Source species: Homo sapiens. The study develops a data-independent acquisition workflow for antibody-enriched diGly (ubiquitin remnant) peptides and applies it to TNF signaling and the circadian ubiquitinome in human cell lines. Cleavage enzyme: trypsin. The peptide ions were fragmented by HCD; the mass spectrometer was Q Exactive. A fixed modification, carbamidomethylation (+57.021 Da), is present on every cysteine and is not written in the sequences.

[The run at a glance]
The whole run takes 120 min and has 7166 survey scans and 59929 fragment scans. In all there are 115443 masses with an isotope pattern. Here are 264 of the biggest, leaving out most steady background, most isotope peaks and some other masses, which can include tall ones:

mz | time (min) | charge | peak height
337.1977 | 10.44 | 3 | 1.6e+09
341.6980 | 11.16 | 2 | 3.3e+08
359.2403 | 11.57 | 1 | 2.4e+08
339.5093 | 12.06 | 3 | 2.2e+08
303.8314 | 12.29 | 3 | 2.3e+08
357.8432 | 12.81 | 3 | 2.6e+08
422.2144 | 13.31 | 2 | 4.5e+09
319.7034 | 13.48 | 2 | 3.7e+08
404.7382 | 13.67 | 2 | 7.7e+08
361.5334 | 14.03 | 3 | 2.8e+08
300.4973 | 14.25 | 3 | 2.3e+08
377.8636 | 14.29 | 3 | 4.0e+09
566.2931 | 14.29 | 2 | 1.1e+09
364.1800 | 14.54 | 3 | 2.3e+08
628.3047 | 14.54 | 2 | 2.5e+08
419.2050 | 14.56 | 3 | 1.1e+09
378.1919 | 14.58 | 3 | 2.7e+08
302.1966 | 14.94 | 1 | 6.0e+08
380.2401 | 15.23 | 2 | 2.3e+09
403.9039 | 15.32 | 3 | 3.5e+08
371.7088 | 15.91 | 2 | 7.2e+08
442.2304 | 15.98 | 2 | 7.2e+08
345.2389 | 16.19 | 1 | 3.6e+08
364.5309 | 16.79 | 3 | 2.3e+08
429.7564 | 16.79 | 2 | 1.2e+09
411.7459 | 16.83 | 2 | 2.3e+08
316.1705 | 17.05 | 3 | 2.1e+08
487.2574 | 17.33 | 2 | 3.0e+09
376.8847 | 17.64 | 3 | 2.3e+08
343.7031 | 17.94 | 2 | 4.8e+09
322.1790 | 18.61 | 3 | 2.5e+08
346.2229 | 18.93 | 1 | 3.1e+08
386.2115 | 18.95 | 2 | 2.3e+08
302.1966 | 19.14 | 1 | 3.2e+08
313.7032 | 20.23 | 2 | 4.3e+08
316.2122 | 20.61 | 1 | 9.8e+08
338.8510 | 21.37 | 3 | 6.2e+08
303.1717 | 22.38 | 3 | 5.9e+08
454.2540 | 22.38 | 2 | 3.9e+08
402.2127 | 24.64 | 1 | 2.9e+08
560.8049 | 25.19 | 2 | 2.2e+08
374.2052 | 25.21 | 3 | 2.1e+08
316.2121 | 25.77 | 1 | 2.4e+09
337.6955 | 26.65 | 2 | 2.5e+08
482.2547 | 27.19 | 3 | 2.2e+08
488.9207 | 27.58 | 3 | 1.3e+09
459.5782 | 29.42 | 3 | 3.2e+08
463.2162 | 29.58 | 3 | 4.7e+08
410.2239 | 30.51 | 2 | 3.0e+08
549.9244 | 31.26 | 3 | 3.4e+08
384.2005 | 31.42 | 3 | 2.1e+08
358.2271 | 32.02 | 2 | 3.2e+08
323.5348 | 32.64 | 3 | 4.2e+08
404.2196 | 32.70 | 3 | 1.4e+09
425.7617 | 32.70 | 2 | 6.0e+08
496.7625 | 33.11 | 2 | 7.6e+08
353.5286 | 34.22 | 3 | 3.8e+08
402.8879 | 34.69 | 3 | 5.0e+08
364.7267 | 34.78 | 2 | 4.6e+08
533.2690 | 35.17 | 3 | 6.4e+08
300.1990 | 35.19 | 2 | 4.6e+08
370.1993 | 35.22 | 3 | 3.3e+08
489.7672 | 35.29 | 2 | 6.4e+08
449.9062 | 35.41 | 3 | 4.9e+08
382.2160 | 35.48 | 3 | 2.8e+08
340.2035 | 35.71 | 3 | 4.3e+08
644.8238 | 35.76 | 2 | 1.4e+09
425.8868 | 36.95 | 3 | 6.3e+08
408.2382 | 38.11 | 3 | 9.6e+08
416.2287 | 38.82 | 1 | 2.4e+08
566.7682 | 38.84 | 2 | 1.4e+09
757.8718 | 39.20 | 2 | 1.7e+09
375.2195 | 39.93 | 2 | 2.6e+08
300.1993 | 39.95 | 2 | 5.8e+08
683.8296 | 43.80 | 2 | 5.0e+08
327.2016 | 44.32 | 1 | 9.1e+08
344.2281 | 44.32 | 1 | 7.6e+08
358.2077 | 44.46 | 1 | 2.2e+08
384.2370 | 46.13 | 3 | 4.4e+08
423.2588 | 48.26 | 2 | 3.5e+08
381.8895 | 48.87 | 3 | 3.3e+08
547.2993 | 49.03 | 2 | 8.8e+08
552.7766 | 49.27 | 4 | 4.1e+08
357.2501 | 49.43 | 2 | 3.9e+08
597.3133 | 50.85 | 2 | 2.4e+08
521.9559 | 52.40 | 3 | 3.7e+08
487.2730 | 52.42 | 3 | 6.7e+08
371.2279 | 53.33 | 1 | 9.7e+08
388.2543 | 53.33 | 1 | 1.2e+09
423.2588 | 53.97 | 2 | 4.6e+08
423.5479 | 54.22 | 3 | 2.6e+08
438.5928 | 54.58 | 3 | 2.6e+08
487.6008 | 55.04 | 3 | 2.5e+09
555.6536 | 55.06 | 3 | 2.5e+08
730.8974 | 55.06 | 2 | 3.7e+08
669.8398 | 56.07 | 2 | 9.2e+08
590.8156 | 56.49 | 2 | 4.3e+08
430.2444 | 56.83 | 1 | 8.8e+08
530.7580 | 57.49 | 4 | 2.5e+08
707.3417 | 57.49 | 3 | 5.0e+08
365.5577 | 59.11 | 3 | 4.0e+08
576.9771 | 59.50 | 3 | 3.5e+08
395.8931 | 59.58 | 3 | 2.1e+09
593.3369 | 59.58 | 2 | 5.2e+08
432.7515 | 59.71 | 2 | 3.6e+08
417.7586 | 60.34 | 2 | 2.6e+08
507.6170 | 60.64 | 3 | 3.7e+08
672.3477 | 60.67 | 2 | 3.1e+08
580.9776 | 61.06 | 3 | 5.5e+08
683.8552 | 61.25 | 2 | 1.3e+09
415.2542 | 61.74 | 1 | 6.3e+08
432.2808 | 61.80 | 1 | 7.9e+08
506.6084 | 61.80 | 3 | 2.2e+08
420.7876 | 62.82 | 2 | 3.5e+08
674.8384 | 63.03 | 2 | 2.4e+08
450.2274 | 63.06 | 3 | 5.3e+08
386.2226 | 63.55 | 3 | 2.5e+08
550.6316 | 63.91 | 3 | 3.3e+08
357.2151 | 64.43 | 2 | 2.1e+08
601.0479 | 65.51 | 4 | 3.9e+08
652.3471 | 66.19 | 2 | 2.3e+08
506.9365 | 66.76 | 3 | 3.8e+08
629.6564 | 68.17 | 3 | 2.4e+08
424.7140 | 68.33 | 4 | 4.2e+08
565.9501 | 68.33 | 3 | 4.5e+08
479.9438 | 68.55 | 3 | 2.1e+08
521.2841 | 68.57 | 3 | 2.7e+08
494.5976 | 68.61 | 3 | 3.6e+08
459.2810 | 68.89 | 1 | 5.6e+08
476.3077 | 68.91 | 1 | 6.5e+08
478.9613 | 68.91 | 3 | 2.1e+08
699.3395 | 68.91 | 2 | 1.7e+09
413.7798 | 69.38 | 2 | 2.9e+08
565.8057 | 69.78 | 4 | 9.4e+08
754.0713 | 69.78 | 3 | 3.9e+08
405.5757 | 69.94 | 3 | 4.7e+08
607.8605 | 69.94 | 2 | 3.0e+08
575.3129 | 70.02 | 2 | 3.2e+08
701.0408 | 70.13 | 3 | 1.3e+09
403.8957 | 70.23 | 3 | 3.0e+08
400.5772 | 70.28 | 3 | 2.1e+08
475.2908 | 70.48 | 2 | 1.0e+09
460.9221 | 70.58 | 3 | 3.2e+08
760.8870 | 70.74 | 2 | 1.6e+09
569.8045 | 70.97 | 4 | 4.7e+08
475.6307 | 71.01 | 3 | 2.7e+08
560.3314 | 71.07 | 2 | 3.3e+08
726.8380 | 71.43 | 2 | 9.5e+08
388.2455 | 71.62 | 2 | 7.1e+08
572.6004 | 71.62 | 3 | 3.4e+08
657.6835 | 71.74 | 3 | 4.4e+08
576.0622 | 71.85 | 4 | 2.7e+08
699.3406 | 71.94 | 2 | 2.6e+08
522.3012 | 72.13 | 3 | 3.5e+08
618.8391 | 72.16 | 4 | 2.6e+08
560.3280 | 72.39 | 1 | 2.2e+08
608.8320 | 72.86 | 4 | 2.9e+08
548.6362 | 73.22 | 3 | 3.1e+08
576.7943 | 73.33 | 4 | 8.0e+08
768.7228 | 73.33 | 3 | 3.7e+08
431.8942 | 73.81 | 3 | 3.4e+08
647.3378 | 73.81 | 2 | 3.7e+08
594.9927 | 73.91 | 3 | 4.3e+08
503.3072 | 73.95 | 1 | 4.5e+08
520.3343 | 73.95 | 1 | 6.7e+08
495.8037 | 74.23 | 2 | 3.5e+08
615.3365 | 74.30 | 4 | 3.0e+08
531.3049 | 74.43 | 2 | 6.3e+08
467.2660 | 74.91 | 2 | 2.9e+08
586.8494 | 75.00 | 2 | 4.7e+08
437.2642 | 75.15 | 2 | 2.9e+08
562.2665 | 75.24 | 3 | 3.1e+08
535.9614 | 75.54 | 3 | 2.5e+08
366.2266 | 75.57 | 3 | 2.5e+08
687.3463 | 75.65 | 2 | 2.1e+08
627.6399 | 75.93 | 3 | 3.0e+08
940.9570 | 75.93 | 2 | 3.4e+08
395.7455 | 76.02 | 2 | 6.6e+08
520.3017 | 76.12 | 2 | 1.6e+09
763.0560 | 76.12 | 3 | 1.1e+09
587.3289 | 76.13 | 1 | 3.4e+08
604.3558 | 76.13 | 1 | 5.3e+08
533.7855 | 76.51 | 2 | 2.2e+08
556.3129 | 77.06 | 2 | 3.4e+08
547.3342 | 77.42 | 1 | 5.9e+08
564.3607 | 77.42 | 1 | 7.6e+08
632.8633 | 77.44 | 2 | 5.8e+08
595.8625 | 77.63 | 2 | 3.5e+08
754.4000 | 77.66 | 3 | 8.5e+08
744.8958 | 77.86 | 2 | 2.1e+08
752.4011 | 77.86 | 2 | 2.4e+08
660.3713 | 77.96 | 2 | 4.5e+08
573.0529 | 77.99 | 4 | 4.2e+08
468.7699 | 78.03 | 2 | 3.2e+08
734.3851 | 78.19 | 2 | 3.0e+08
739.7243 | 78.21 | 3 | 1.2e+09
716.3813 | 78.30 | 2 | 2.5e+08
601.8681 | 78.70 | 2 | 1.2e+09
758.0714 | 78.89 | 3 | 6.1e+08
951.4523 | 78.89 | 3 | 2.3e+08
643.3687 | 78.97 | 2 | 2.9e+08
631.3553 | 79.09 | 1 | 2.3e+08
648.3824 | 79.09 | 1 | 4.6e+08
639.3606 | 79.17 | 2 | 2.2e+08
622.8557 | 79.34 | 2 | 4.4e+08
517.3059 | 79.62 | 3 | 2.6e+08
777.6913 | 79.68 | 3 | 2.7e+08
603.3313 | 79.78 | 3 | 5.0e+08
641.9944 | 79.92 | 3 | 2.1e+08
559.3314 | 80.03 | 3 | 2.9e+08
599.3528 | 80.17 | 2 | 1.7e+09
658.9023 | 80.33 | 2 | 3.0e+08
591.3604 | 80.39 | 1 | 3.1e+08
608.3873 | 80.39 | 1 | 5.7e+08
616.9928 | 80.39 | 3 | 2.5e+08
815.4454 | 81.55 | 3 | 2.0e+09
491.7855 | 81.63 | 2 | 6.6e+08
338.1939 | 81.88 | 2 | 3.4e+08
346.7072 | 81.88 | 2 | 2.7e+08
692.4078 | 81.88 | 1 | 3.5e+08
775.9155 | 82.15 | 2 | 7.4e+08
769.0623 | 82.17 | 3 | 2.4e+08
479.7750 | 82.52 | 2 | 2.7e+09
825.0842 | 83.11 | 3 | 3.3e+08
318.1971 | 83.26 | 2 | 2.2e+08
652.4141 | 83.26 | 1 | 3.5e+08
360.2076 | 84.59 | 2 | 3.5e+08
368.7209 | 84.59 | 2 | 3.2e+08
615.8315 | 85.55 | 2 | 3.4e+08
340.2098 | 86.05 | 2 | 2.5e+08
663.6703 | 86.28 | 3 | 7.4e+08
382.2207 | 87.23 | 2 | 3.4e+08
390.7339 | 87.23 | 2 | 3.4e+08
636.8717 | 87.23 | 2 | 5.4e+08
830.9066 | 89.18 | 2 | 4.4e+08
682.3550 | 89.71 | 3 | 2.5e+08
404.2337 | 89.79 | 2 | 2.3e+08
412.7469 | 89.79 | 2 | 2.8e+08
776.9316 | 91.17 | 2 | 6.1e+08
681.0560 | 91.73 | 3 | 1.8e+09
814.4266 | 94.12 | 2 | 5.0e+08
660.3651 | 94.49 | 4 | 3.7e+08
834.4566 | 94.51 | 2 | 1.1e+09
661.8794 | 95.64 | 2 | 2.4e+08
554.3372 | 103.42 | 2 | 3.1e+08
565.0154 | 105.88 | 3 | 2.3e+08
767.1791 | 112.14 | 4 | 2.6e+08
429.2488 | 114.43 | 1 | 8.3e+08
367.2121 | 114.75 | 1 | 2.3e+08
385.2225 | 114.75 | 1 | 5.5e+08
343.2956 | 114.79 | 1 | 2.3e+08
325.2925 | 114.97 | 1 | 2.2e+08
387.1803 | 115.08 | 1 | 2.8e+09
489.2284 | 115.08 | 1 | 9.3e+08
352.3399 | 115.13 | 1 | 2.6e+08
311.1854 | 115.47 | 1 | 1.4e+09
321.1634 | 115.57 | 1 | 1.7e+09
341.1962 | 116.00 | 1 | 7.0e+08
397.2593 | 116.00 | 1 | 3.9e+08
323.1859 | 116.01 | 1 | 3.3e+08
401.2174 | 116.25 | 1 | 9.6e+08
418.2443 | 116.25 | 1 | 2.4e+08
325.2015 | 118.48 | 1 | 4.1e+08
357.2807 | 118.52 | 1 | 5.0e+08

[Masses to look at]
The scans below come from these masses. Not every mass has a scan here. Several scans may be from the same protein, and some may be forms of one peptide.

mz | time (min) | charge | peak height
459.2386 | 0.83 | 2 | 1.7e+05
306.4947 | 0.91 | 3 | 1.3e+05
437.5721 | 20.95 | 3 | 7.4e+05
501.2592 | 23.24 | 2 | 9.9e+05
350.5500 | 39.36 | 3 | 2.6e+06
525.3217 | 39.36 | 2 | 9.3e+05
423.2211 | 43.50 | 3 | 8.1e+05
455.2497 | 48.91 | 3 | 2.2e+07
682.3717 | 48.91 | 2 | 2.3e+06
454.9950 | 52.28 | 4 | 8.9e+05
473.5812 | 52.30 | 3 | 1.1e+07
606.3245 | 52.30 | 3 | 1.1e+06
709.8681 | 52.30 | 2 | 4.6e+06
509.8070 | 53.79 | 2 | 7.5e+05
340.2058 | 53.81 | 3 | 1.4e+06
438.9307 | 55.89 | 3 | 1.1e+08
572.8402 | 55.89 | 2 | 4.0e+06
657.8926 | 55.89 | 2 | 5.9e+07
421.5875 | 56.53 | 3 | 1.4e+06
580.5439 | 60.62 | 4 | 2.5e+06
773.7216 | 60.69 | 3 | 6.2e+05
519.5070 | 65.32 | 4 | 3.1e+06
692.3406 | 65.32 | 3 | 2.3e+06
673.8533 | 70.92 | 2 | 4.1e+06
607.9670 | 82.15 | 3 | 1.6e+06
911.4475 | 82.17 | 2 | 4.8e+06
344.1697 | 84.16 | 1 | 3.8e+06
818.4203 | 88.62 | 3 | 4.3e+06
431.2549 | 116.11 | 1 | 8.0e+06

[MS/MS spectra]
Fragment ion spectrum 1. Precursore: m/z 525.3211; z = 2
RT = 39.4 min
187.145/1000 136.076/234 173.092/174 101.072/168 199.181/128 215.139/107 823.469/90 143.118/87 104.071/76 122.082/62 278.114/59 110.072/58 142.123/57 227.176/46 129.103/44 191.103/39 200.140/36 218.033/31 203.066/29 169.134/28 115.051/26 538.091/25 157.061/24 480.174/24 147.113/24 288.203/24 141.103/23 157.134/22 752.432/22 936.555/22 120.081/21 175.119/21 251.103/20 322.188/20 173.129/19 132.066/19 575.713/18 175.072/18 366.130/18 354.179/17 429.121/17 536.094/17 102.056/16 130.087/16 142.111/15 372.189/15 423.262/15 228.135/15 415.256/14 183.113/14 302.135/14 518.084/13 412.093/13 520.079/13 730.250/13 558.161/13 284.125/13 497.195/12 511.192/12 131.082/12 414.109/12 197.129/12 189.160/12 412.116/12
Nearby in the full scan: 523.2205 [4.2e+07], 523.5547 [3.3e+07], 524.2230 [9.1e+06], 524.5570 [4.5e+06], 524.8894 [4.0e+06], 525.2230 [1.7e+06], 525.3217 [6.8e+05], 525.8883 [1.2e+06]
Annotation: {"129.103": "y1-H2O+", "130.087": "y1-NH3+", "136.076": "imm(Y)", "147.113": "y1+", "199.181": "a2+", "227.176": "b2+", "423.262": "y3+", "752.432": "y5+", "823.469": "y6+", "936.555": "y7+"}
First choice: ILASK[GG]YLK, secure

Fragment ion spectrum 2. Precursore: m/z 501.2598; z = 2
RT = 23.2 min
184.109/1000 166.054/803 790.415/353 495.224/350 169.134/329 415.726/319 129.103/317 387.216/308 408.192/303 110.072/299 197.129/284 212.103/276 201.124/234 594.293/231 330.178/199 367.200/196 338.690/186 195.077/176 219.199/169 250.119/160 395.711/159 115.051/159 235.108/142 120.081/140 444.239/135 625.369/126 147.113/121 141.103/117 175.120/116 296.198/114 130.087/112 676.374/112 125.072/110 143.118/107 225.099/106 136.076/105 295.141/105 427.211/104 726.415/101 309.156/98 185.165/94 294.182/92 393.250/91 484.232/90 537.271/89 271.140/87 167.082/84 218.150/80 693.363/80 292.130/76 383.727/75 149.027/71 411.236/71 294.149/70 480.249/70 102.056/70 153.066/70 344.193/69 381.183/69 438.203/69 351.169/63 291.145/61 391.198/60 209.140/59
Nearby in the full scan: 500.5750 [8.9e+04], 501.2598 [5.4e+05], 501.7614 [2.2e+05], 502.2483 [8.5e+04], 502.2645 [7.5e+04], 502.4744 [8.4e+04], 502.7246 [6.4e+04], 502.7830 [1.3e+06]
Annotation: {"102.056": "y1-CH4SO+", "166.054": "y1+", "184.109": "a2+", "195.077": "b2-NH3+", "212.103": "b2+", "291.145": "b3-H2O+", "292.130": "b3-NH3+", "294.182": "internal PPV", "296.198": "internal PVV", "309.156": "b3+", "344.193": "y2-CH4SO+", "391.198": "b4-NH3+", "393.250": "internal PPVV", "395.711": "y6++", "408.192": "y2+", "444.239": "y7++", "495.224": "y3+", "594.293": "y4+", "625.369": "internal PVVSK[GG]", "693.363": "y5+", "726.415": "y6-CH4SO+", "790.415": "y6+"}
First choice: NPPVVSK[GG]M[Oxidation], secure

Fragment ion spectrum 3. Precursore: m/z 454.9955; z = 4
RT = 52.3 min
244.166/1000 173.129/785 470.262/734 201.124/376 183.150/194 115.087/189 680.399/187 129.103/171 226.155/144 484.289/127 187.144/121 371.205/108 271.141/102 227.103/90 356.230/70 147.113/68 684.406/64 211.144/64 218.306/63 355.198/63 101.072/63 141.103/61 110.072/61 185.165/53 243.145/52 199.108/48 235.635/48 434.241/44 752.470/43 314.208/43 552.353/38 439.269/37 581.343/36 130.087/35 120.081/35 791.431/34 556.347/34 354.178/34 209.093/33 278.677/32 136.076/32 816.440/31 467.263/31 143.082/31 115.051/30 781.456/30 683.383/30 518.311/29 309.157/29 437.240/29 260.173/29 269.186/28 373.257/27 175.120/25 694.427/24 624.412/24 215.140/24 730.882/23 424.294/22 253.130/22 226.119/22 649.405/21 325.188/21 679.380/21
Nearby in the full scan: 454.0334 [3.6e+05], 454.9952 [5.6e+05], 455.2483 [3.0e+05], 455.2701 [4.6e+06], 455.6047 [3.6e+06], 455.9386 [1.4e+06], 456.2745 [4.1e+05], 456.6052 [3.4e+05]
Annotation: {"110.072": "imm(H)", "136.076": "imm(Y)", "175.120": "y1+", "187.144": "a2+", "215.140": "b2+", "679.380": "y5+", "730.882": "y11++", "816.440": "y6+"}
First choice: TLAASDVTK[GG]HYELVR, uncertain

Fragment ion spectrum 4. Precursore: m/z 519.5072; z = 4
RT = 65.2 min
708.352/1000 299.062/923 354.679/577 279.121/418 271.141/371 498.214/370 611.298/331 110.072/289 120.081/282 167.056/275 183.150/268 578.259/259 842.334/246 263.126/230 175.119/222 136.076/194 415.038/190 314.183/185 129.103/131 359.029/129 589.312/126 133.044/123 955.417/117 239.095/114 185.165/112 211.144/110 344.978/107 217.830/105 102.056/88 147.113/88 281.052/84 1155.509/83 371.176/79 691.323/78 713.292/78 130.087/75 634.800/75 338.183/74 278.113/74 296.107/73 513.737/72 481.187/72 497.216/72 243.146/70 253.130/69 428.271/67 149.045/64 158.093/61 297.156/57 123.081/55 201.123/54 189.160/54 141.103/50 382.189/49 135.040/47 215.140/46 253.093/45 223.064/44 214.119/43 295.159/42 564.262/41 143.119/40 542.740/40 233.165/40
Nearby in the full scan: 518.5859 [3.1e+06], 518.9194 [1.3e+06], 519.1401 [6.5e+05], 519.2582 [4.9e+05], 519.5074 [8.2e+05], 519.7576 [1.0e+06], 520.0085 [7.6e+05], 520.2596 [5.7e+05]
Annotation: {"102.056": "imm(E)", "110.072": "imm(H)", "120.081": "imm(F)", "133.044": "imm(C(cam))", "136.076": "imm(Y)", "158.093": "y1-NH3+", "175.119": "y1+", "183.150": "internal PL-CO", "211.144": "internal PL", "253.093": "internal HD", "271.141": "b4-NH3++", "297.156": "b2-NH3+", "314.183": "b2+", "338.183": "y2+", "354.679": "y5++", "371.176": "internal PLC", "382.189": "internal PFH", "481.187": "y3-NH3+", "497.216": "internal PFHD", "498.214": "y3+", "513.737": "b8++", "578.259": "b9++", "611.298": "y4+", "634.800": "b10++", "691.323": "y5-NH3+", "708.352": "y5+", "713.292": "internal PFHDSE", "1155.509": "b9+"}
First choice: AK[GG]PFHDSEELVPLCYR, secure

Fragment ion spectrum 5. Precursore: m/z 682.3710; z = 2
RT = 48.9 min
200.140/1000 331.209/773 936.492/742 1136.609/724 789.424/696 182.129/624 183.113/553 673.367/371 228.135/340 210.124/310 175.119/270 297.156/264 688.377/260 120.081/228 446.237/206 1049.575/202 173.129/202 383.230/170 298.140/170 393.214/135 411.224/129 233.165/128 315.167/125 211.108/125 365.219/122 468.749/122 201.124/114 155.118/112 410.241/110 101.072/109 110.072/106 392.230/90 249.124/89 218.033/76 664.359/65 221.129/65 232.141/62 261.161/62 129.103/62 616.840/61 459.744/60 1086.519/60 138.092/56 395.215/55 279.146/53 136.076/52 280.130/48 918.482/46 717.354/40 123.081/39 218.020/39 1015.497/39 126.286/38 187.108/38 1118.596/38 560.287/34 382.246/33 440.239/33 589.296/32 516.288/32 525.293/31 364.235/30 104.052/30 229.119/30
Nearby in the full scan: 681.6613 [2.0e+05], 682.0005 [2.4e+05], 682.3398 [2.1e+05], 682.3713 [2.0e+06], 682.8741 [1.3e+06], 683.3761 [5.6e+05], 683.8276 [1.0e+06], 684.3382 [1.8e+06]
Annotation: {"101.072": "a1+", "120.081": "imm(F)", "173.129": "internal SL-CO", "175.119": "y1+", "183.113": "internal SL-H2O", "187.108": "internal VS", "200.140": "a2+", "201.124": "internal SL", "210.124": "b2-H2O+", "211.108": "b2-NH3+", "221.129": "internal FT-CO", "228.135": "b2+", "233.165": "internal LF-CO", "249.124": "internal FT", "261.161": "internal LF", "297.156": "b3-H2O+", "298.140": "b3-NH3+", "315.167": "b3+", "331.209": "y3+", "395.215": "y6++", "410.241": "b4-H2O+", "411.224": "b4-NH3+", "446.237": "y4+", "459.744": "y7-H2O++", "468.749": "y7++", "516.288": "y8-H2O++", "525.293": "y8++", "673.367": "precursor-H2O++", "688.377": "y5+", "789.424": "y6+", "918.482": "y7-H2O+", "936.492": "y7+", "1049.575": "y8+", "1118.596": "y9-H2O+", "1136.609": "y9+"}
First choice: QVSLFTK[GG]DGVR, secure

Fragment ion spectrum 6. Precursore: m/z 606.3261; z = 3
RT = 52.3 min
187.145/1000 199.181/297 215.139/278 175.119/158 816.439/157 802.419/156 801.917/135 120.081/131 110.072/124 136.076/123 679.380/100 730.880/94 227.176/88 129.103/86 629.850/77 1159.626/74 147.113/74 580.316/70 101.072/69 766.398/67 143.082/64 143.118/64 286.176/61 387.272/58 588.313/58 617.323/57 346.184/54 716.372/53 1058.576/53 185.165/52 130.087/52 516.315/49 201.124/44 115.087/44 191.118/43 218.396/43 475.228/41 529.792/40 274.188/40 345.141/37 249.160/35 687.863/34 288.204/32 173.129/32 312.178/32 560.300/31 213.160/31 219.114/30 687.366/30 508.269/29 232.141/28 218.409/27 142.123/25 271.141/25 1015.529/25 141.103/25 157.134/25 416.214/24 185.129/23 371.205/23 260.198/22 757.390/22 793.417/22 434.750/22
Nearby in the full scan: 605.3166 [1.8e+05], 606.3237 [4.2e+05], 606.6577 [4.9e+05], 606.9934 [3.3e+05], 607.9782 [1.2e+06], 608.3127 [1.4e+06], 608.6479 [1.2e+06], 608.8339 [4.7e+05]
Annotation: {"110.072": "imm(H)", "115.087": "internal AA-CO", "136.076": "imm(Y)", "143.082": "internal AA", "157.134": "internal LA-CO", "173.129": "internal VT-CO", "175.119": "y1+", "185.129": "internal LA", "185.165": "internal LV-CO", "187.145": "a2+", "201.124": "internal VT", "213.160": "internal LV", "215.139": "b2+", "274.188": "y2+", "286.176": "b3+", "345.141": "internal AASD", "387.272": "y3+", "516.315": "y4+", "529.792": "y7++", "580.316": "y8++", "629.850": "y9++", "679.380": "y5+", "687.366": "y10++", "687.863": "y10++ M+1", "730.880": "y11++", "757.390": "y12-H2O++", "766.398": "y12++", "801.917": "y13++", "802.419": "y13++ M+1", "816.439": "y6+", "1058.576": "y7+", "1159.626": "y8+"}
First choice: TLAASDVTK[GG]HYELVR, secure

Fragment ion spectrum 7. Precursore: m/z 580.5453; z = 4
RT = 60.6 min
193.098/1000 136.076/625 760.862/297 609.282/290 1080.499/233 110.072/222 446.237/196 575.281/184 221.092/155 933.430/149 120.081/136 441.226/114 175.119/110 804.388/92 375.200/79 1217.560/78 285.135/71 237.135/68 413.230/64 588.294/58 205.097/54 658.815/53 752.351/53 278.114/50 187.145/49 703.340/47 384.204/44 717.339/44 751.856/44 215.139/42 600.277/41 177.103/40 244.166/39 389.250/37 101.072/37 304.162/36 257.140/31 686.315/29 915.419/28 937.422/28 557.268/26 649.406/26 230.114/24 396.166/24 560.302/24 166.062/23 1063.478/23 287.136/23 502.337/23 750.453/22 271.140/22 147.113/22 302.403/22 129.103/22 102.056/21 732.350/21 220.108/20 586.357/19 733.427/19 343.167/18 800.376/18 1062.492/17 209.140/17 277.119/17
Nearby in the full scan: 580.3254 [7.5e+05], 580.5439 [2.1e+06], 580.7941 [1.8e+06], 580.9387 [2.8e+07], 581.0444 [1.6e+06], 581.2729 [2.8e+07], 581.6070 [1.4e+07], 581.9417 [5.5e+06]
Annotation: {"101.072": "imm(Q)", "102.056": "imm(E)", "110.072": "imm(H)", "120.081": "imm(F)", "129.103": "y1-H2O+", "147.113": "y1+", "244.166": "y2+", "586.357": "y5+", "733.427": "y6+"}
First choice: LK[GG]GEM[Oxidation]M[Oxidation]DLQHGSLFLQTPK, probable
Probably mixed in: GYGFVHFETQEAAER (3+, m/z 580.94): y1+ 175.119, b2+ 221.092, b3+ 278.114, y2+ 304.162, y3+ 375.200, y4+ 446.237, y5+ 575.281, y6+ 703.340, y7+ 804.388, y8+ 933.430, b8+ 937.422, y9+ 1080.499, y10+ 1217.560

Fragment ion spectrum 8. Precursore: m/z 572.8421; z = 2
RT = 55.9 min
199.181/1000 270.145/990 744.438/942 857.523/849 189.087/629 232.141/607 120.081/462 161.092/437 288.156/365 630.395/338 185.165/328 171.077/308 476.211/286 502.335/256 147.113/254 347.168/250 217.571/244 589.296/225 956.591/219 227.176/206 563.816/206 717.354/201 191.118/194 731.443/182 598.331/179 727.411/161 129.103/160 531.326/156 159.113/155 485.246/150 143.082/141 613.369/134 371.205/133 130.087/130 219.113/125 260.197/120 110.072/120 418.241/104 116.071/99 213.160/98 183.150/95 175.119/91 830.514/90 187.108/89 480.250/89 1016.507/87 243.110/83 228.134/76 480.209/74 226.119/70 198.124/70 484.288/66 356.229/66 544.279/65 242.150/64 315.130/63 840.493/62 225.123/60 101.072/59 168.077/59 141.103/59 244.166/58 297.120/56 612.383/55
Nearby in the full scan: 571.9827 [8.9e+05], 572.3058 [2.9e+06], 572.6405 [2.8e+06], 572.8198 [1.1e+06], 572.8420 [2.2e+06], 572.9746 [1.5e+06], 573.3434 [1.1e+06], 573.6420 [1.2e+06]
Annotation: {"101.072": "imm(Q)", "129.103": "y1-H2O+", "130.087": "y1-NH3+", "147.113": "y1+", "159.113": "internal SV-CO", "161.092": "a2+", "171.077": "b2-H2O+", "185.165": "internal VI-CO", "187.108": "internal SV", "189.087": "b2+", "213.160": "internal VI", "228.134": "internal IN", "243.110": "internal NQ", "260.197": "y2+", "270.145": "b3-H2O+", "288.156": "b3+", "356.229": "internal K[GG]L", "371.205": "internal QK[GG]", "484.288": "internal QK[GG]L", "485.246": "internal NQK[GG]", "502.335": "y3+", "598.331": "internal INQK[GG]", "612.383": "y4-H2O+", "613.369": "y4-NH3+", "630.395": "y4+", "727.411": "y5-NH3+", "744.438": "y5+", "840.493": "y6-NH3+", "857.523": "y6+", "956.591": "y7+"}
First choice: TSVINQK[GG]LK, probable

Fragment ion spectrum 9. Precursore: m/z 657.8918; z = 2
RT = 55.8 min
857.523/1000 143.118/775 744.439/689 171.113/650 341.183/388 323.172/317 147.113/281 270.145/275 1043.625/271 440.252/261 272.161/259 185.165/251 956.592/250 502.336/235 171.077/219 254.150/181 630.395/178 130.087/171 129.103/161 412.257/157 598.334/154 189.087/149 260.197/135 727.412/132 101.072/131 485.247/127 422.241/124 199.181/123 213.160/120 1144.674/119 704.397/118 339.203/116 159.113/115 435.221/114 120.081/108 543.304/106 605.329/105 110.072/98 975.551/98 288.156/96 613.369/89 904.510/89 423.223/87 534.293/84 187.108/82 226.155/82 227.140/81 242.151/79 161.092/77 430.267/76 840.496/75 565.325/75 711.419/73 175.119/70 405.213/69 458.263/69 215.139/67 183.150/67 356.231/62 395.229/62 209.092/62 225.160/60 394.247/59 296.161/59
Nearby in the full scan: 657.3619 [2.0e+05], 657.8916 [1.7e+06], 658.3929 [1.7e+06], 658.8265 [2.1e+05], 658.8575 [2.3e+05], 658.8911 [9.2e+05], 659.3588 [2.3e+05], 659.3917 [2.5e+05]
Relative to scan 8, this peptide measures about 170.10 Da heavier. The two peak together, so the shorter may have broken off the longer in the ion source. Shared peaks include scan 8's y1+, y2+, y3+, y4+, y5+, y6+ and y7+. Moved by the same mass: scan 8's b3+ to 458.263 (b5+ here).
Annotation: {"101.072": "imm(Q)", "129.103": "y1-H2O+", "130.087": "y1-NH3+", "143.118": "a2+", "147.113": "y1+", "159.113": "internal SV-CO", "161.092": "internal TS-CO", "171.077": "internal TS-H2O", "171.113": "b2+", "187.108": "internal SV", "189.087": "internal TS", "215.139": "internal LT", "254.150": "b3-H2O+", "260.197": "y2+", "270.145": "internal TSV-H2O", "272.161": "b3+", "288.156": "internal TSV", "341.183": "b4-H2O+", "356.231": "internal K[GG]L", "430.267": "a5+", "440.252": "b5-H2O+", "458.263": "b5+", "485.247": "internal NQK[GG]", "502.336": "y3+", "598.334": "internal INQK[GG]", "613.369": "y4-NH3+", "630.395": "y4+", "727.412": "y5-NH3+", "744.439": "y5+", "840.496": "y6-NH3+", "857.523": "y6+", "956.592": "y7+", "1043.625": "y8+", "1144.674": "y9+"}
First choice: GLTSVINQK[GG]LK, secure
Probably mixed in: VLQATVVAVGSGSK (2+, m/z 658.38): b2+ 213.160, b4+ 412.257, y5+ 435.221, y6+ 534.293, y7+ 605.329, y8+ 704.397, y10+ 904.510, y11+ 975.551

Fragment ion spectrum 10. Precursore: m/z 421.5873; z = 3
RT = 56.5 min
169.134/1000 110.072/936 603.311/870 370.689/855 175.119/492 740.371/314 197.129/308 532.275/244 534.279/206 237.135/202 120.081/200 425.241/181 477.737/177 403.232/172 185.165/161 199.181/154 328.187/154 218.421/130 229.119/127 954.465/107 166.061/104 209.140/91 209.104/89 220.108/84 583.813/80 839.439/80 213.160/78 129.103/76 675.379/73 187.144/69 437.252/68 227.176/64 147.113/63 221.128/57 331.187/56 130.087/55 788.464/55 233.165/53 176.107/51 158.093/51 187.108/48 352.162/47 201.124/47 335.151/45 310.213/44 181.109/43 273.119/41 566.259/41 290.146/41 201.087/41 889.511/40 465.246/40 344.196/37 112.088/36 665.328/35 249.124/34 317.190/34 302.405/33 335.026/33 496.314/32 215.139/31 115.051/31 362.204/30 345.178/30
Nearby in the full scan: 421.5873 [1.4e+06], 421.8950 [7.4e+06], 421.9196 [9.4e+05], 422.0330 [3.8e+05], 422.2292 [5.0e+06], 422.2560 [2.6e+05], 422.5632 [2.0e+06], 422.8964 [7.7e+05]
Annotation: {"120.081": "imm(F)", "129.103": "y1-H2O+", "130.087": "y1-NH3+", "147.113": "y1+", "199.181": "a2+", "227.176": "b2+", "344.196": "y3-H2O+", "345.178": "y3-NH3+", "362.204": "y3+", "675.379": "y5+", "788.464": "y6+", "889.511": "y7+"}
First choice: ILFTLAK[GG]QSK, probable

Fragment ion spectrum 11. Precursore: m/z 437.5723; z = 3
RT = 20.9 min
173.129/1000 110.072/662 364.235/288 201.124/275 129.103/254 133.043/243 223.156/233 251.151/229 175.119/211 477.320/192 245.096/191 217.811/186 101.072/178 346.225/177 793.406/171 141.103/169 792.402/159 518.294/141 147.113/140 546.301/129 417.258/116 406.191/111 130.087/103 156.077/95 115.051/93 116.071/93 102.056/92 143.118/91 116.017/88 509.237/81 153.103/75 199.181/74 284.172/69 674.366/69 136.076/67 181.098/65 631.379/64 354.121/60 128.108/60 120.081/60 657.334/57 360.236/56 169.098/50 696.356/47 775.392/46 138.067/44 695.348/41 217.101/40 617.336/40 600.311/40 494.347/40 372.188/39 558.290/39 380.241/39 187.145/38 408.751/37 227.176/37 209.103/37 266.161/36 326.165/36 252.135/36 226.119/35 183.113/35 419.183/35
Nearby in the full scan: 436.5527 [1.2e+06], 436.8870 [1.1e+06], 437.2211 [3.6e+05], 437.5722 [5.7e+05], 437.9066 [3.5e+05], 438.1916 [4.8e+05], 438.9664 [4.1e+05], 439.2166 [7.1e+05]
Annotation: {"101.072": "imm(Q)", "102.056": "imm(E)", "110.072": "imm(H)", "133.043": "imm(C(cam))", "175.119": "y1+", "223.156": "a2+", "251.151": "b2+", "346.225": "b3-H2O+", "364.235": "b3+", "417.258": "y2+", "477.320": "b4+", "546.301": "y3+", "657.334": "y4-NH3+", "674.366": "y4+"}
First choice: HIILCQEK[GG]R, secure

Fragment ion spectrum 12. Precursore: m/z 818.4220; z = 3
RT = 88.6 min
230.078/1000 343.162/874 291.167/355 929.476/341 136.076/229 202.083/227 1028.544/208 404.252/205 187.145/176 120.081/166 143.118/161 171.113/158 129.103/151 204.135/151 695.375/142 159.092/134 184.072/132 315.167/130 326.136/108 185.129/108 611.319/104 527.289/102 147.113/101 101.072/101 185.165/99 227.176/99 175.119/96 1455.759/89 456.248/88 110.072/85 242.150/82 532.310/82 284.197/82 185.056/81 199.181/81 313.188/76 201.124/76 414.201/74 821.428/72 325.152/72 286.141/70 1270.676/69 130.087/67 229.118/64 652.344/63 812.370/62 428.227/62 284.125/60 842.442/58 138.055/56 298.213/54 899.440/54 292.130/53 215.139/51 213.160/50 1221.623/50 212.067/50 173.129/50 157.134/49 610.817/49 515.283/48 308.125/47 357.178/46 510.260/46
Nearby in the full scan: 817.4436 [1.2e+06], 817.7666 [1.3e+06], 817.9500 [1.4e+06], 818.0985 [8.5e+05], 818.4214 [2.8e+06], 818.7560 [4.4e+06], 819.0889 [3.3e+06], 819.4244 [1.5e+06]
Annotation: {"101.072": "imm(Q)", "120.081": "imm(F)", "129.103": "y1-H2O+", "130.087": "y1-NH3+", "136.076": "imm(Y)", "143.118": "internal AV-CO", "147.113": "y1+", "157.134": "internal LA-CO", "159.092": "imm(W)", "171.113": "internal AV", "173.129": "internal LS-CO", "185.129": "internal LA", "199.181": "internal IL-CO", "201.124": "internal LS", "202.083": "a2+", "204.135": "y2+", "212.067": "b2-H2O+", "227.176": "internal IL", "229.118": "internal DI", "230.078": "b2+", "242.150": "internal QL", "284.197": "internal LAV", "286.141": "internal VAD", "291.167": "y3+", "292.130": "internal YQ", "298.213": "internal ILA", "315.167": "a3+", "325.152": "b3-H2O+", "326.136": "b3-NH3+", "343.162": "b3+", "357.178": "internal AVAD", "404.252": "y4+", "428.227": "internal GQK[GG]", "456.248": "b4+", "510.260": "b5-NH3+", "515.283": "y5-NH3+", "527.289": "b5+", "532.310": "y5+", "695.375": "y6+", "821.428": "y13++", "842.442": "y7+", "929.476": "y8+", "1028.544": "y9+", "1270.676": "y10+", "1455.759": "y12+"}
First choice: NDILAVADWGQK[GG]VSFYQLSGK, secure

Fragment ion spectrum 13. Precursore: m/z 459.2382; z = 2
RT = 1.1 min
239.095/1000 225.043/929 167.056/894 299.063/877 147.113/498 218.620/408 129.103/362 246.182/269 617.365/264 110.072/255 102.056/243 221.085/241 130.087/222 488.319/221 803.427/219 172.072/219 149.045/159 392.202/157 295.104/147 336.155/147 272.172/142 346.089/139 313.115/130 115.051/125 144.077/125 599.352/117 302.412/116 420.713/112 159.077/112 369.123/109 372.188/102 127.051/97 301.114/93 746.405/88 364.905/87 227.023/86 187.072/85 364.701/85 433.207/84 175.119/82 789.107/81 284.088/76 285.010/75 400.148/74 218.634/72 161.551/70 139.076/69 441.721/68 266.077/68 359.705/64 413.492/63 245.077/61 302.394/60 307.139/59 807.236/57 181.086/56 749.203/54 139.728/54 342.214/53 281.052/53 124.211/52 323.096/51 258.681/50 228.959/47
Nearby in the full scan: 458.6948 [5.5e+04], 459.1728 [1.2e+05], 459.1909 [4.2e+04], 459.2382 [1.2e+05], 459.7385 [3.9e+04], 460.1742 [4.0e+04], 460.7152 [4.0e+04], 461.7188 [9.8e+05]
Annotation: {"102.056": "imm(E)", "129.103": "y1-H2O+", "130.087": "y1-NH3+", "144.077": "a2+", "147.113": "y1+", "172.072": "b2+", "246.182": "y2+", "284.088": "b3-NH3+", "301.114": "b3+", "364.701": "y5-H2O++", "488.319": "y3+", "599.352": "y4-H2O+", "617.365": "y4+", "746.405": "y5+", "803.427": "y6+"}
First choice: NGEEK[GG]VK, secure

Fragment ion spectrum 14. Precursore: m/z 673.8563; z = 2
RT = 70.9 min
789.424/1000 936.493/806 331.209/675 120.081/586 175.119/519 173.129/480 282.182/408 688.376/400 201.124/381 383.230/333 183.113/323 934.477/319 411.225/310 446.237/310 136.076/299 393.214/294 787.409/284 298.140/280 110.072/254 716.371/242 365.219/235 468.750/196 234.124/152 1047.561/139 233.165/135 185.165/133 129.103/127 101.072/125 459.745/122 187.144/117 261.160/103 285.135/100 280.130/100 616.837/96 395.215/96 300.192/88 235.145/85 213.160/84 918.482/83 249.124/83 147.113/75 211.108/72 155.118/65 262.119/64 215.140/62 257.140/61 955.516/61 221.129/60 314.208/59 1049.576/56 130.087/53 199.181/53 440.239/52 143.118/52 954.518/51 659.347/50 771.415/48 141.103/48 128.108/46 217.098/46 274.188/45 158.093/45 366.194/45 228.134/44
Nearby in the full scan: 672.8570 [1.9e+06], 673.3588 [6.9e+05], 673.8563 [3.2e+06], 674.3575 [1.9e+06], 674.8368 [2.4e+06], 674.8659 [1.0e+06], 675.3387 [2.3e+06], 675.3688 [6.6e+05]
Compared with scan 5, the neutral mass is about 17.03 Da lighter. Shared peaks include scan 5's y3+, y4+, y5+, y6+, y6++, y7+, y7++ and y8+. Shifted by that mass: that scan's b2+ to 211.108, b3+ to 298.140.
Annotation: {"101.072": "imm(Q)", "120.081": "imm(F)", "158.093": "y1-NH3+", "175.119": "y1+", "183.113": "a2+", "211.108": "b2+", "221.129": "internal FT-CO", "233.165": "internal LF-CO", "249.124": "internal FT", "261.160": "internal LF", "274.188": "y2+", "280.130": "b3-H2O+", "298.140": "b3+", "331.209": "y3+", "383.230": "a4+", "393.214": "b4-H2O+", "395.215": "y6++", "411.225": "b4+", "446.237": "y4+", "459.745": "y7-H2O++", "468.750": "y7++", "659.347": "b6+", "688.376": "y5+", "771.415": "y6-H2O+", "789.424": "y6+", "918.482": "y7-H2O+", "936.493": "y7+", "1049.576": "y8+"}
First choice: [Gln->pyro-Glu]-QVSLFTK[GG]DGVR, secure
Probably mixed in: VTVLFAGQNIER (2+, m/z 673.88): b2+ 201.124, b3+ 300.192, y6+ 716.371, y7+ 787.409, y8+ 934.477, y9+ 1047.561

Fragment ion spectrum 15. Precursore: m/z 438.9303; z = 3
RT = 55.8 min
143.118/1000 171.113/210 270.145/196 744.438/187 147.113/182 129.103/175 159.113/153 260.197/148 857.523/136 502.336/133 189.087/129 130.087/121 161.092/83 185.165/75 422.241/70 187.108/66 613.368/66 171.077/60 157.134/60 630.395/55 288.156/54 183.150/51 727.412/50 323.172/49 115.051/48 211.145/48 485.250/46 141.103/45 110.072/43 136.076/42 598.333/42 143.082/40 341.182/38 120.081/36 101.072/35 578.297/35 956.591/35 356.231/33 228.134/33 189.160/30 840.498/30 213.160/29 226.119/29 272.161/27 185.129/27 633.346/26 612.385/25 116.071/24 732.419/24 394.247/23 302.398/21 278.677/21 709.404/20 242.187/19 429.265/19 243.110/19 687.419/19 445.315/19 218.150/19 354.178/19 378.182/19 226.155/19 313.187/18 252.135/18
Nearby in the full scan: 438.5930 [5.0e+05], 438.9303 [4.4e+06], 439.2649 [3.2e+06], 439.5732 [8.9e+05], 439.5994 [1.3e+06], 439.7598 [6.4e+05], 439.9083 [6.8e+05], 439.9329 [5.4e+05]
Same neutral mass as scan 9, in a different charge state and at about the same time. The peaks in common include scan 9's b3+, y1+, y2+, y3+, y4+, y5+, y6+ and y7+.
Annotation: {"101.072": "imm(Q)", "129.103": "y1-H2O+", "130.087": "y1-NH3+", "143.118": "a2+", "147.113": "y1+", "159.113": "internal SV-CO", "161.092": "internal TS-CO", "171.077": "internal TS-H2O", "171.113": "b2+", "185.165": "internal VI-CO", "187.108": "internal SV", "189.087": "internal TS", "213.160": "internal VI", "228.134": "internal IN", "242.187": "y2-H2O+", "243.110": "internal NQ", "260.197": "y2+", "270.145": "internal TSV-H2O", "272.161": "b3+", "288.156": "internal TSV", "341.182": "b4-H2O+", "356.231": "internal K[GG]L", "429.265": "y6++", "485.250": "internal NQK[GG]", "502.336": "y3+", "598.333": "internal INQK[GG]", "612.385": "y4-H2O+", "613.368": "y4-NH3+", "630.395": "y4+", "727.412": "y5-NH3+", "744.438": "y5+", "840.498": "y6-NH3+", "857.523": "y6+", "956.591": "y7+"}
First choice: GLTSVINQK[GG]LK, secure

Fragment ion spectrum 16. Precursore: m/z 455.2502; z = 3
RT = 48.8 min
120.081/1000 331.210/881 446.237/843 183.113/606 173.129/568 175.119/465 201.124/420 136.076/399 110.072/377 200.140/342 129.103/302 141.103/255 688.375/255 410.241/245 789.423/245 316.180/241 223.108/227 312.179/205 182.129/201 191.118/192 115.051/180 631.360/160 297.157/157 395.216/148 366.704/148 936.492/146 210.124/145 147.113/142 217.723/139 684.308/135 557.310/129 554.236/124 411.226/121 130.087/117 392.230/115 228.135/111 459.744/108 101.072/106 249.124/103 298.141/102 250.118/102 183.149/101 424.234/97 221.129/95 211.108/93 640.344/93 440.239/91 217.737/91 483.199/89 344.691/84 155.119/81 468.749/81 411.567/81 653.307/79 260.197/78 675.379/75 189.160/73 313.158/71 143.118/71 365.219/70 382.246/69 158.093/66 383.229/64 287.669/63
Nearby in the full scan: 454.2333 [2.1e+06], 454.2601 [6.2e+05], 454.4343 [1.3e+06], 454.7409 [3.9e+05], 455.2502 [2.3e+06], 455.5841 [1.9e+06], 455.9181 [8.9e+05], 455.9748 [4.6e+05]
The same neutral mass as scan 5, at another charge and at about the same time. The peaks in common include scan 5's y1+, y3+, y4+, y5+, y6+, y6++, y7+ and y7++.
Annotation: {"101.072": "a1+", "120.081": "imm(F)", "158.093": "y1-NH3+", "173.129": "internal SL-CO", "175.119": "y1+", "183.113": "internal SL-H2O", "200.140": "a2+", "201.124": "internal SL", "210.124": "b2-H2O+", "211.108": "b2-NH3+", "221.129": "internal FT-CO", "228.135": "b2+", "249.124": "internal FT", "297.157": "b3-H2O+", "298.141": "b3-NH3+", "331.210": "y3+", "344.691": "y5++", "395.216": "y6++", "410.241": "b4-H2O+", "411.226": "b4-NH3+", "446.237": "y4+", "459.744": "y7-H2O++", "468.749": "y7++", "557.310": "b5-H2O+", "688.375": "y5+", "789.423": "y6+", "936.492": "y7+"}
First choice: QVSLFTK[GG]DGVR, secure

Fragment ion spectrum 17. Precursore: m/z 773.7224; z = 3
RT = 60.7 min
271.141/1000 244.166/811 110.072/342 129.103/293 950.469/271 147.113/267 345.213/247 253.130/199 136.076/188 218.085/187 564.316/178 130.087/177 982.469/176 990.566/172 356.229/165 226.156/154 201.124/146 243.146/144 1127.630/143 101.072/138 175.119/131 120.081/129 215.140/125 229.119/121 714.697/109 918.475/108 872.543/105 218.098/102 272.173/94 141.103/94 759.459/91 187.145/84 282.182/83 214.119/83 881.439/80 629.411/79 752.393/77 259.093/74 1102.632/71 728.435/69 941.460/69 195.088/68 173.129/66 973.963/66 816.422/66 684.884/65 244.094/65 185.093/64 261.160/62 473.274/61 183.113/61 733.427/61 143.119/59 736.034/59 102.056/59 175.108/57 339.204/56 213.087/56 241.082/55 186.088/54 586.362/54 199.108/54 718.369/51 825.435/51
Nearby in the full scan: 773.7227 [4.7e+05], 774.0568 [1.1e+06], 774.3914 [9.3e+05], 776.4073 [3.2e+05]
The same neutral mass as scan 7, at another charge and at about the same time. The peaks in common include scan 7's y1+, y2+, y5+ and y6+.
Annotation: {"101.072": "imm(Q)", "102.056": "imm(E)", "110.072": "imm(H)", "120.081": "imm(F)", "129.103": "y1-H2O+", "130.087": "y1-NH3+", "147.113": "y1+", "226.156": "y2-H2O+", "244.166": "y2+", "339.204": "b2-NH3+", "345.213": "y3+", "356.229": "b2+", "473.274": "y4+", "564.316": "y10++", "586.362": "y5+", "684.884": "y12++", "733.427": "y6+", "752.393": "precursor-CH4SO+++", "950.469": "y17-CH4SO++", "973.963": "y17-NH3++", "982.469": "y17++", "990.566": "y9+", "1127.630": "y10+"}
First choice: LK[GG]GEM[Oxidation]M[Oxidation]DLQHGSLFLQTPK, secure

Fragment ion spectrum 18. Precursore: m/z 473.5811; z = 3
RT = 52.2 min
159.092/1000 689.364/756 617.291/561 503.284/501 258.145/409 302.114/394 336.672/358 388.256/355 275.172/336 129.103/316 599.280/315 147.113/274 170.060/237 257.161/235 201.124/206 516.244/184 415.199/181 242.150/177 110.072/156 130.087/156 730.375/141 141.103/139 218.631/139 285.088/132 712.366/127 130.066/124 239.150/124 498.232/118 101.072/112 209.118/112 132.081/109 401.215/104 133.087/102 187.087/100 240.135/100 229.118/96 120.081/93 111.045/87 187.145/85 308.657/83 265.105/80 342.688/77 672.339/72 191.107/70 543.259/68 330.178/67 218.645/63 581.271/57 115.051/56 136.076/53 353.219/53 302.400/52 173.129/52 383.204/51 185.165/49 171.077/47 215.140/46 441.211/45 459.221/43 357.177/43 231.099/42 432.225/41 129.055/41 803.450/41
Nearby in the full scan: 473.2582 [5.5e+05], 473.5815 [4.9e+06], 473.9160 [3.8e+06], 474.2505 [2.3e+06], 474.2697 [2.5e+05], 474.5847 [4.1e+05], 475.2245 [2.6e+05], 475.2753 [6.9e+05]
Annotation: {"101.072": "imm(Q)", "129.103": "y1-H2O+", "130.087": "y1-NH3+", "147.113": "y1+", "159.092": "imm(W)", "187.145": "internal TL-CO", "201.124": "internal DI-CO", "215.140": "internal TL", "229.118": "internal DI", "242.150": "internal IQ", "257.161": "y2-H2O+", "258.145": "y2-NH3+", "275.172": "y2+", "302.114": "internal WD", "330.178": "b2+", "336.672": "y5-NH3++", "357.177": "b6-NH3++", "383.204": "b3-H2O+", "388.256": "y3+", "401.215": "b3+", "415.199": "internal LWD", "498.232": "b4-H2O+", "503.284": "y4+", "516.244": "b4+", "543.259": "internal WDIQ", "599.280": "b5-H2O+", "617.291": "b5+", "672.339": "y5-NH3+", "689.364": "y5+", "712.366": "b6-H2O+", "730.375": "b6+"}
First choice: K[GG]SADTLWDIQK, secure

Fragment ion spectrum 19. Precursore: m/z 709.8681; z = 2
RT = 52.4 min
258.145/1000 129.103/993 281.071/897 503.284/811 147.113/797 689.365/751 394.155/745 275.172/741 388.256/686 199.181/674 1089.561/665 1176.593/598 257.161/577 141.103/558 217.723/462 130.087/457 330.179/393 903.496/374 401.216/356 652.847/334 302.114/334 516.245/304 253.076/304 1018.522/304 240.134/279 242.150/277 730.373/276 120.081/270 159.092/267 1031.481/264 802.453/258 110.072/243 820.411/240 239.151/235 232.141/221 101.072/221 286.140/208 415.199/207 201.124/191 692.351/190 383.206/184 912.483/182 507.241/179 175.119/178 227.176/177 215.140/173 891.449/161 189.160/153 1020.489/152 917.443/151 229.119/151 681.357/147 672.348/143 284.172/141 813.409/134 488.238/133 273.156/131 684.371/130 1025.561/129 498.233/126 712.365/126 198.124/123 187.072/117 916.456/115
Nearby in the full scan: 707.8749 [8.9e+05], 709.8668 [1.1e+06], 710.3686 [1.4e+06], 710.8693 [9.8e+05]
Same neutral mass as scan 18, at another charge and at about the same time. Shared peaks include scan 18's b3+, b4+, b6+, y1+, y2+, y3+, y4+ and y5+.
Annotation: {"101.072": "imm(Q)", "129.103": "y1-H2O+", "130.087": "y1-NH3+", "147.113": "y1+", "159.092": "imm(W)", "187.072": "internal AD", "201.124": "internal DI-CO", "215.140": "internal TL", "229.119": "internal DI", "242.150": "internal IQ", "257.161": "y2-H2O+", "258.145": "y2-NH3+", "275.172": "y2+", "302.114": "internal WD", "330.179": "b2+", "383.206": "b3-H2O+", "388.256": "y3+", "401.216": "b3+", "415.199": "internal LWD", "498.233": "b4-H2O+", "503.284": "y4+", "507.241": "b8-H2O++", "516.245": "b4+", "689.365": "y5+", "712.365": "b6-H2O+", "730.373": "b6+", "802.453": "y6+", "903.496": "y7+", "916.456": "b7+", "1018.522": "y8+", "1031.481": "b8+", "1089.561": "y9+", "1176.593": "y10+"}
First choice: K[GG]SADTLWDIQK, secure

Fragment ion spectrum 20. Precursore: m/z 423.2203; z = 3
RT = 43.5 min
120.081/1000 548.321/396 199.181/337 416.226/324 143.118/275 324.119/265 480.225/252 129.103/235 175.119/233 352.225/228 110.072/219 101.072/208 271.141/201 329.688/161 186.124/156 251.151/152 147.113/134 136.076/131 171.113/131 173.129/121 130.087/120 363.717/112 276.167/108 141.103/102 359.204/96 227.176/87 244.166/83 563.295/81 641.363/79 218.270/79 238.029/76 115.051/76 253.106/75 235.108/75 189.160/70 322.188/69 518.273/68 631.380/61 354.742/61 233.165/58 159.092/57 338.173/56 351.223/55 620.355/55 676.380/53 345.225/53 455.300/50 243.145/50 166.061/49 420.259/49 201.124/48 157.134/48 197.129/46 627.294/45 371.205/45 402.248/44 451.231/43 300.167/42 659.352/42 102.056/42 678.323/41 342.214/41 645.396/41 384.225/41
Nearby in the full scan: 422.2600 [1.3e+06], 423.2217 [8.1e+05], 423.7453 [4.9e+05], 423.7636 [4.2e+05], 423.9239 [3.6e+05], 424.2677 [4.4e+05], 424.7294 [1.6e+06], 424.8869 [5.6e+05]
Annotation: {"120.081": "imm(F)", "175.119": "y1+", "276.167": "y2+", "342.214": "b2+", "359.204": "y3-CH4SO+", "416.226": "y4-CH4SO+", "455.300": "b3+", "480.225": "y4+", "563.295": "y5-CH4SO+", "627.294": "y5+", "641.363": "b5+", "678.323": "y6-CH4SO+"}
First choice: VK[GG]LADFGM[Oxidation]TR, secure

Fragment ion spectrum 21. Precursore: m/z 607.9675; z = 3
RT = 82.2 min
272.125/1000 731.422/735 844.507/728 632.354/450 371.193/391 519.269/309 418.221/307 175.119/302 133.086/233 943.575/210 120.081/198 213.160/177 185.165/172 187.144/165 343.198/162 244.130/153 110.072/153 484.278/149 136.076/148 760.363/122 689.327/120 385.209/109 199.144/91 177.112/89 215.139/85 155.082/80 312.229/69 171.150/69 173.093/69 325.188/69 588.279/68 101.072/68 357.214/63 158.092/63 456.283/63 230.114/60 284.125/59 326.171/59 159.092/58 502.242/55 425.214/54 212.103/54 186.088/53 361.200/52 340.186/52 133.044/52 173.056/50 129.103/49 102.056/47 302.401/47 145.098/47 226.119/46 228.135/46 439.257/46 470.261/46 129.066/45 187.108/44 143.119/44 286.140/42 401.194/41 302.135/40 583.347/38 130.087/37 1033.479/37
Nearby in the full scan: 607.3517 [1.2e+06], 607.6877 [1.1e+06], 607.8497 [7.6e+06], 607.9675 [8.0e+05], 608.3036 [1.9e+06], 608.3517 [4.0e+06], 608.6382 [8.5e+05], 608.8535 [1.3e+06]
Annotation: {"101.072": "imm(Q)", "102.056": "imm(E)", "120.081": "imm(F)", "133.044": "imm(C(cam))", "136.076": "imm(Y)", "145.098": "a2+", "155.082": "b2-H2O+", "158.092": "y1-NH3+", "173.093": "b2+", "175.119": "y1+", "284.125": "b3-H2O+", "302.135": "b3+", "425.214": "y3+", "588.279": "y4+", "689.327": "y5+", "760.363": "y6+", "1033.479": "y8+"}
First choice: ATELFVQCLATYSYR, secure

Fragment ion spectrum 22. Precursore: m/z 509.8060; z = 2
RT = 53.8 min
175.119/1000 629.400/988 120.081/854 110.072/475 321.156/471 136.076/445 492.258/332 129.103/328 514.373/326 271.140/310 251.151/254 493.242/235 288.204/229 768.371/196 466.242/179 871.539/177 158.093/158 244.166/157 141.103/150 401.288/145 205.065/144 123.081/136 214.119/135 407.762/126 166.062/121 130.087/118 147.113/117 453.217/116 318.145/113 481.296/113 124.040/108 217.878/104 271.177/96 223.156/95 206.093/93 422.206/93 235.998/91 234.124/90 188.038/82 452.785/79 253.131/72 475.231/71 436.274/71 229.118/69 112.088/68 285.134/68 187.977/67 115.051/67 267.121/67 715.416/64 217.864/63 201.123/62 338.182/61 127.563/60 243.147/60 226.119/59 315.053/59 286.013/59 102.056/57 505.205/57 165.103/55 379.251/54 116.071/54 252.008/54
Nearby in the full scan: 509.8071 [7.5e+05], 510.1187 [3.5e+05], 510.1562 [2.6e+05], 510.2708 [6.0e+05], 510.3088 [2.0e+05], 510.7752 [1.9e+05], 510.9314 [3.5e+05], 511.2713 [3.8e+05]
Annotation: {"112.088": "imm(R-NH3)", "120.081": "imm(F)", "158.093": "y1-NH3+", "175.119": "y1+", "271.177": "y2-NH3+", "288.204": "y2+", "401.288": "y3+", "436.274": "y6++", "514.373": "y4+", "629.400": "y5+", "871.539": "y6+"}
First choice: FK[GG]DLILR, secure

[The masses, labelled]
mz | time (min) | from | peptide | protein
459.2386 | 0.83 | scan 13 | NGEEK[GG]VK | IFT122
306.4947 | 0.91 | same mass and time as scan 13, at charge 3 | NGEEK[GG]VK | IFT122
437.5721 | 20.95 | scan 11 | HIILCQEK[GG]R | IFT122
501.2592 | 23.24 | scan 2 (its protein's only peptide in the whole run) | NPPVVSK[GG]M[Oxidation] | EPHX2 (rests on one peptide)
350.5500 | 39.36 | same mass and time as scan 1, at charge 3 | ILASK[GG]YLK | CHRAC1
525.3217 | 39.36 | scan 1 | ILASK[GG]YLK | CHRAC1
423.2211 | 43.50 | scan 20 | VK[GG]LADFGM[Oxidation]TR | SBK1
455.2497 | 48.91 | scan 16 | QVSLFTK[GG]DGVR | IFT122
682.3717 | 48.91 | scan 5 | QVSLFTK[GG]DGVR | IFT122
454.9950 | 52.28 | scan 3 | TLAASDVTK[GG]HYELVR (uncertain) | SBK1, if the peptide is right
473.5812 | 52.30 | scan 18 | K[GG]SADTLWDIQK | LDHB
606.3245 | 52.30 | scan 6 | TLAASDVTK[GG]HYELVR | SBK1
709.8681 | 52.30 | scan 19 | K[GG]SADTLWDIQK | LDHB
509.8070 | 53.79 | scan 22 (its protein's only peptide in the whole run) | FK[GG]DLILR | DYRK1A (rests on one peptide)
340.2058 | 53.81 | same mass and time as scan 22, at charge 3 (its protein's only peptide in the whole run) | FK[GG]DLILR | DYRK1A (rests on one peptide)
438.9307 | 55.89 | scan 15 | GLTSVINQK[GG]LK | LDHB
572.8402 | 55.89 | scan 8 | TSVINQK[GG]LK | LDHB
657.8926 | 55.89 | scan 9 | GLTSVINQK[GG]LK | LDHB
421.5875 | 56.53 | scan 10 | ILFTLAK[GG]QSK | IFT122
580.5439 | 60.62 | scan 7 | LK[GG]GEM[Oxidation]M[Oxidation]DLQHGSLFLQTPK | LDHB
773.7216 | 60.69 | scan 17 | LK[GG]GEM[Oxidation]M[Oxidation]DLQHGSLFLQTPK | LDHB
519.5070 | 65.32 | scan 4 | AK[GG]PFHDSEELVPLCYR | IFT122
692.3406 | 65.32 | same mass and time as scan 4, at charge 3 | AK[GG]PFHDSEELVPLCYR | IFT122
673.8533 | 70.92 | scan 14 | [Gln->pyro-Glu]-QVSLFTK[GG]DGVR | IFT122
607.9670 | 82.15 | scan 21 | ATELFVQCLATYSYR | CHRAC1
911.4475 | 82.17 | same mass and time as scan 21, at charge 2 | ATELFVQCLATYSYR | CHRAC1
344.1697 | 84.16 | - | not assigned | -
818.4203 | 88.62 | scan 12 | NDILAVADWGQK[GG]VSFYQLSGK | IFT122
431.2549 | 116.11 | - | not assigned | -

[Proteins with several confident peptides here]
- Scans 1 and 21: 2 peptides of Chromatin accessibility complex protein 1 (CHRAC1, Q9NRG0). These scans cover residues 48-62 and 98-105 of its 131 residues.
- Scans 4, 5, 10, 11, 12, 13, 14 and 16: 6 peptides of Intraflagellar transport protein 122 homolog (IFT122, Q9HBG6). These scans cover residues 162-168, 251-271, 303-313, 445-453, 998-1007 and 1044-1059 of its 1241 residues.
- Scans 6 and 20: 2 peptides of Serine/threonine-protein kinase SBK1 (SBK1, Q52WX2). These scans cover residues 43-57 and 190-199 of its 424 residues. Scan 3 may belong here too.
- Scans 7, 8, 9, 15, 17, 18 and 19: 4 peptides of L-lactate dehydrogenase B chain (LDHB, P07195). These scans cover residues 59-77, 300-310 and 319-329 of its 334 residues.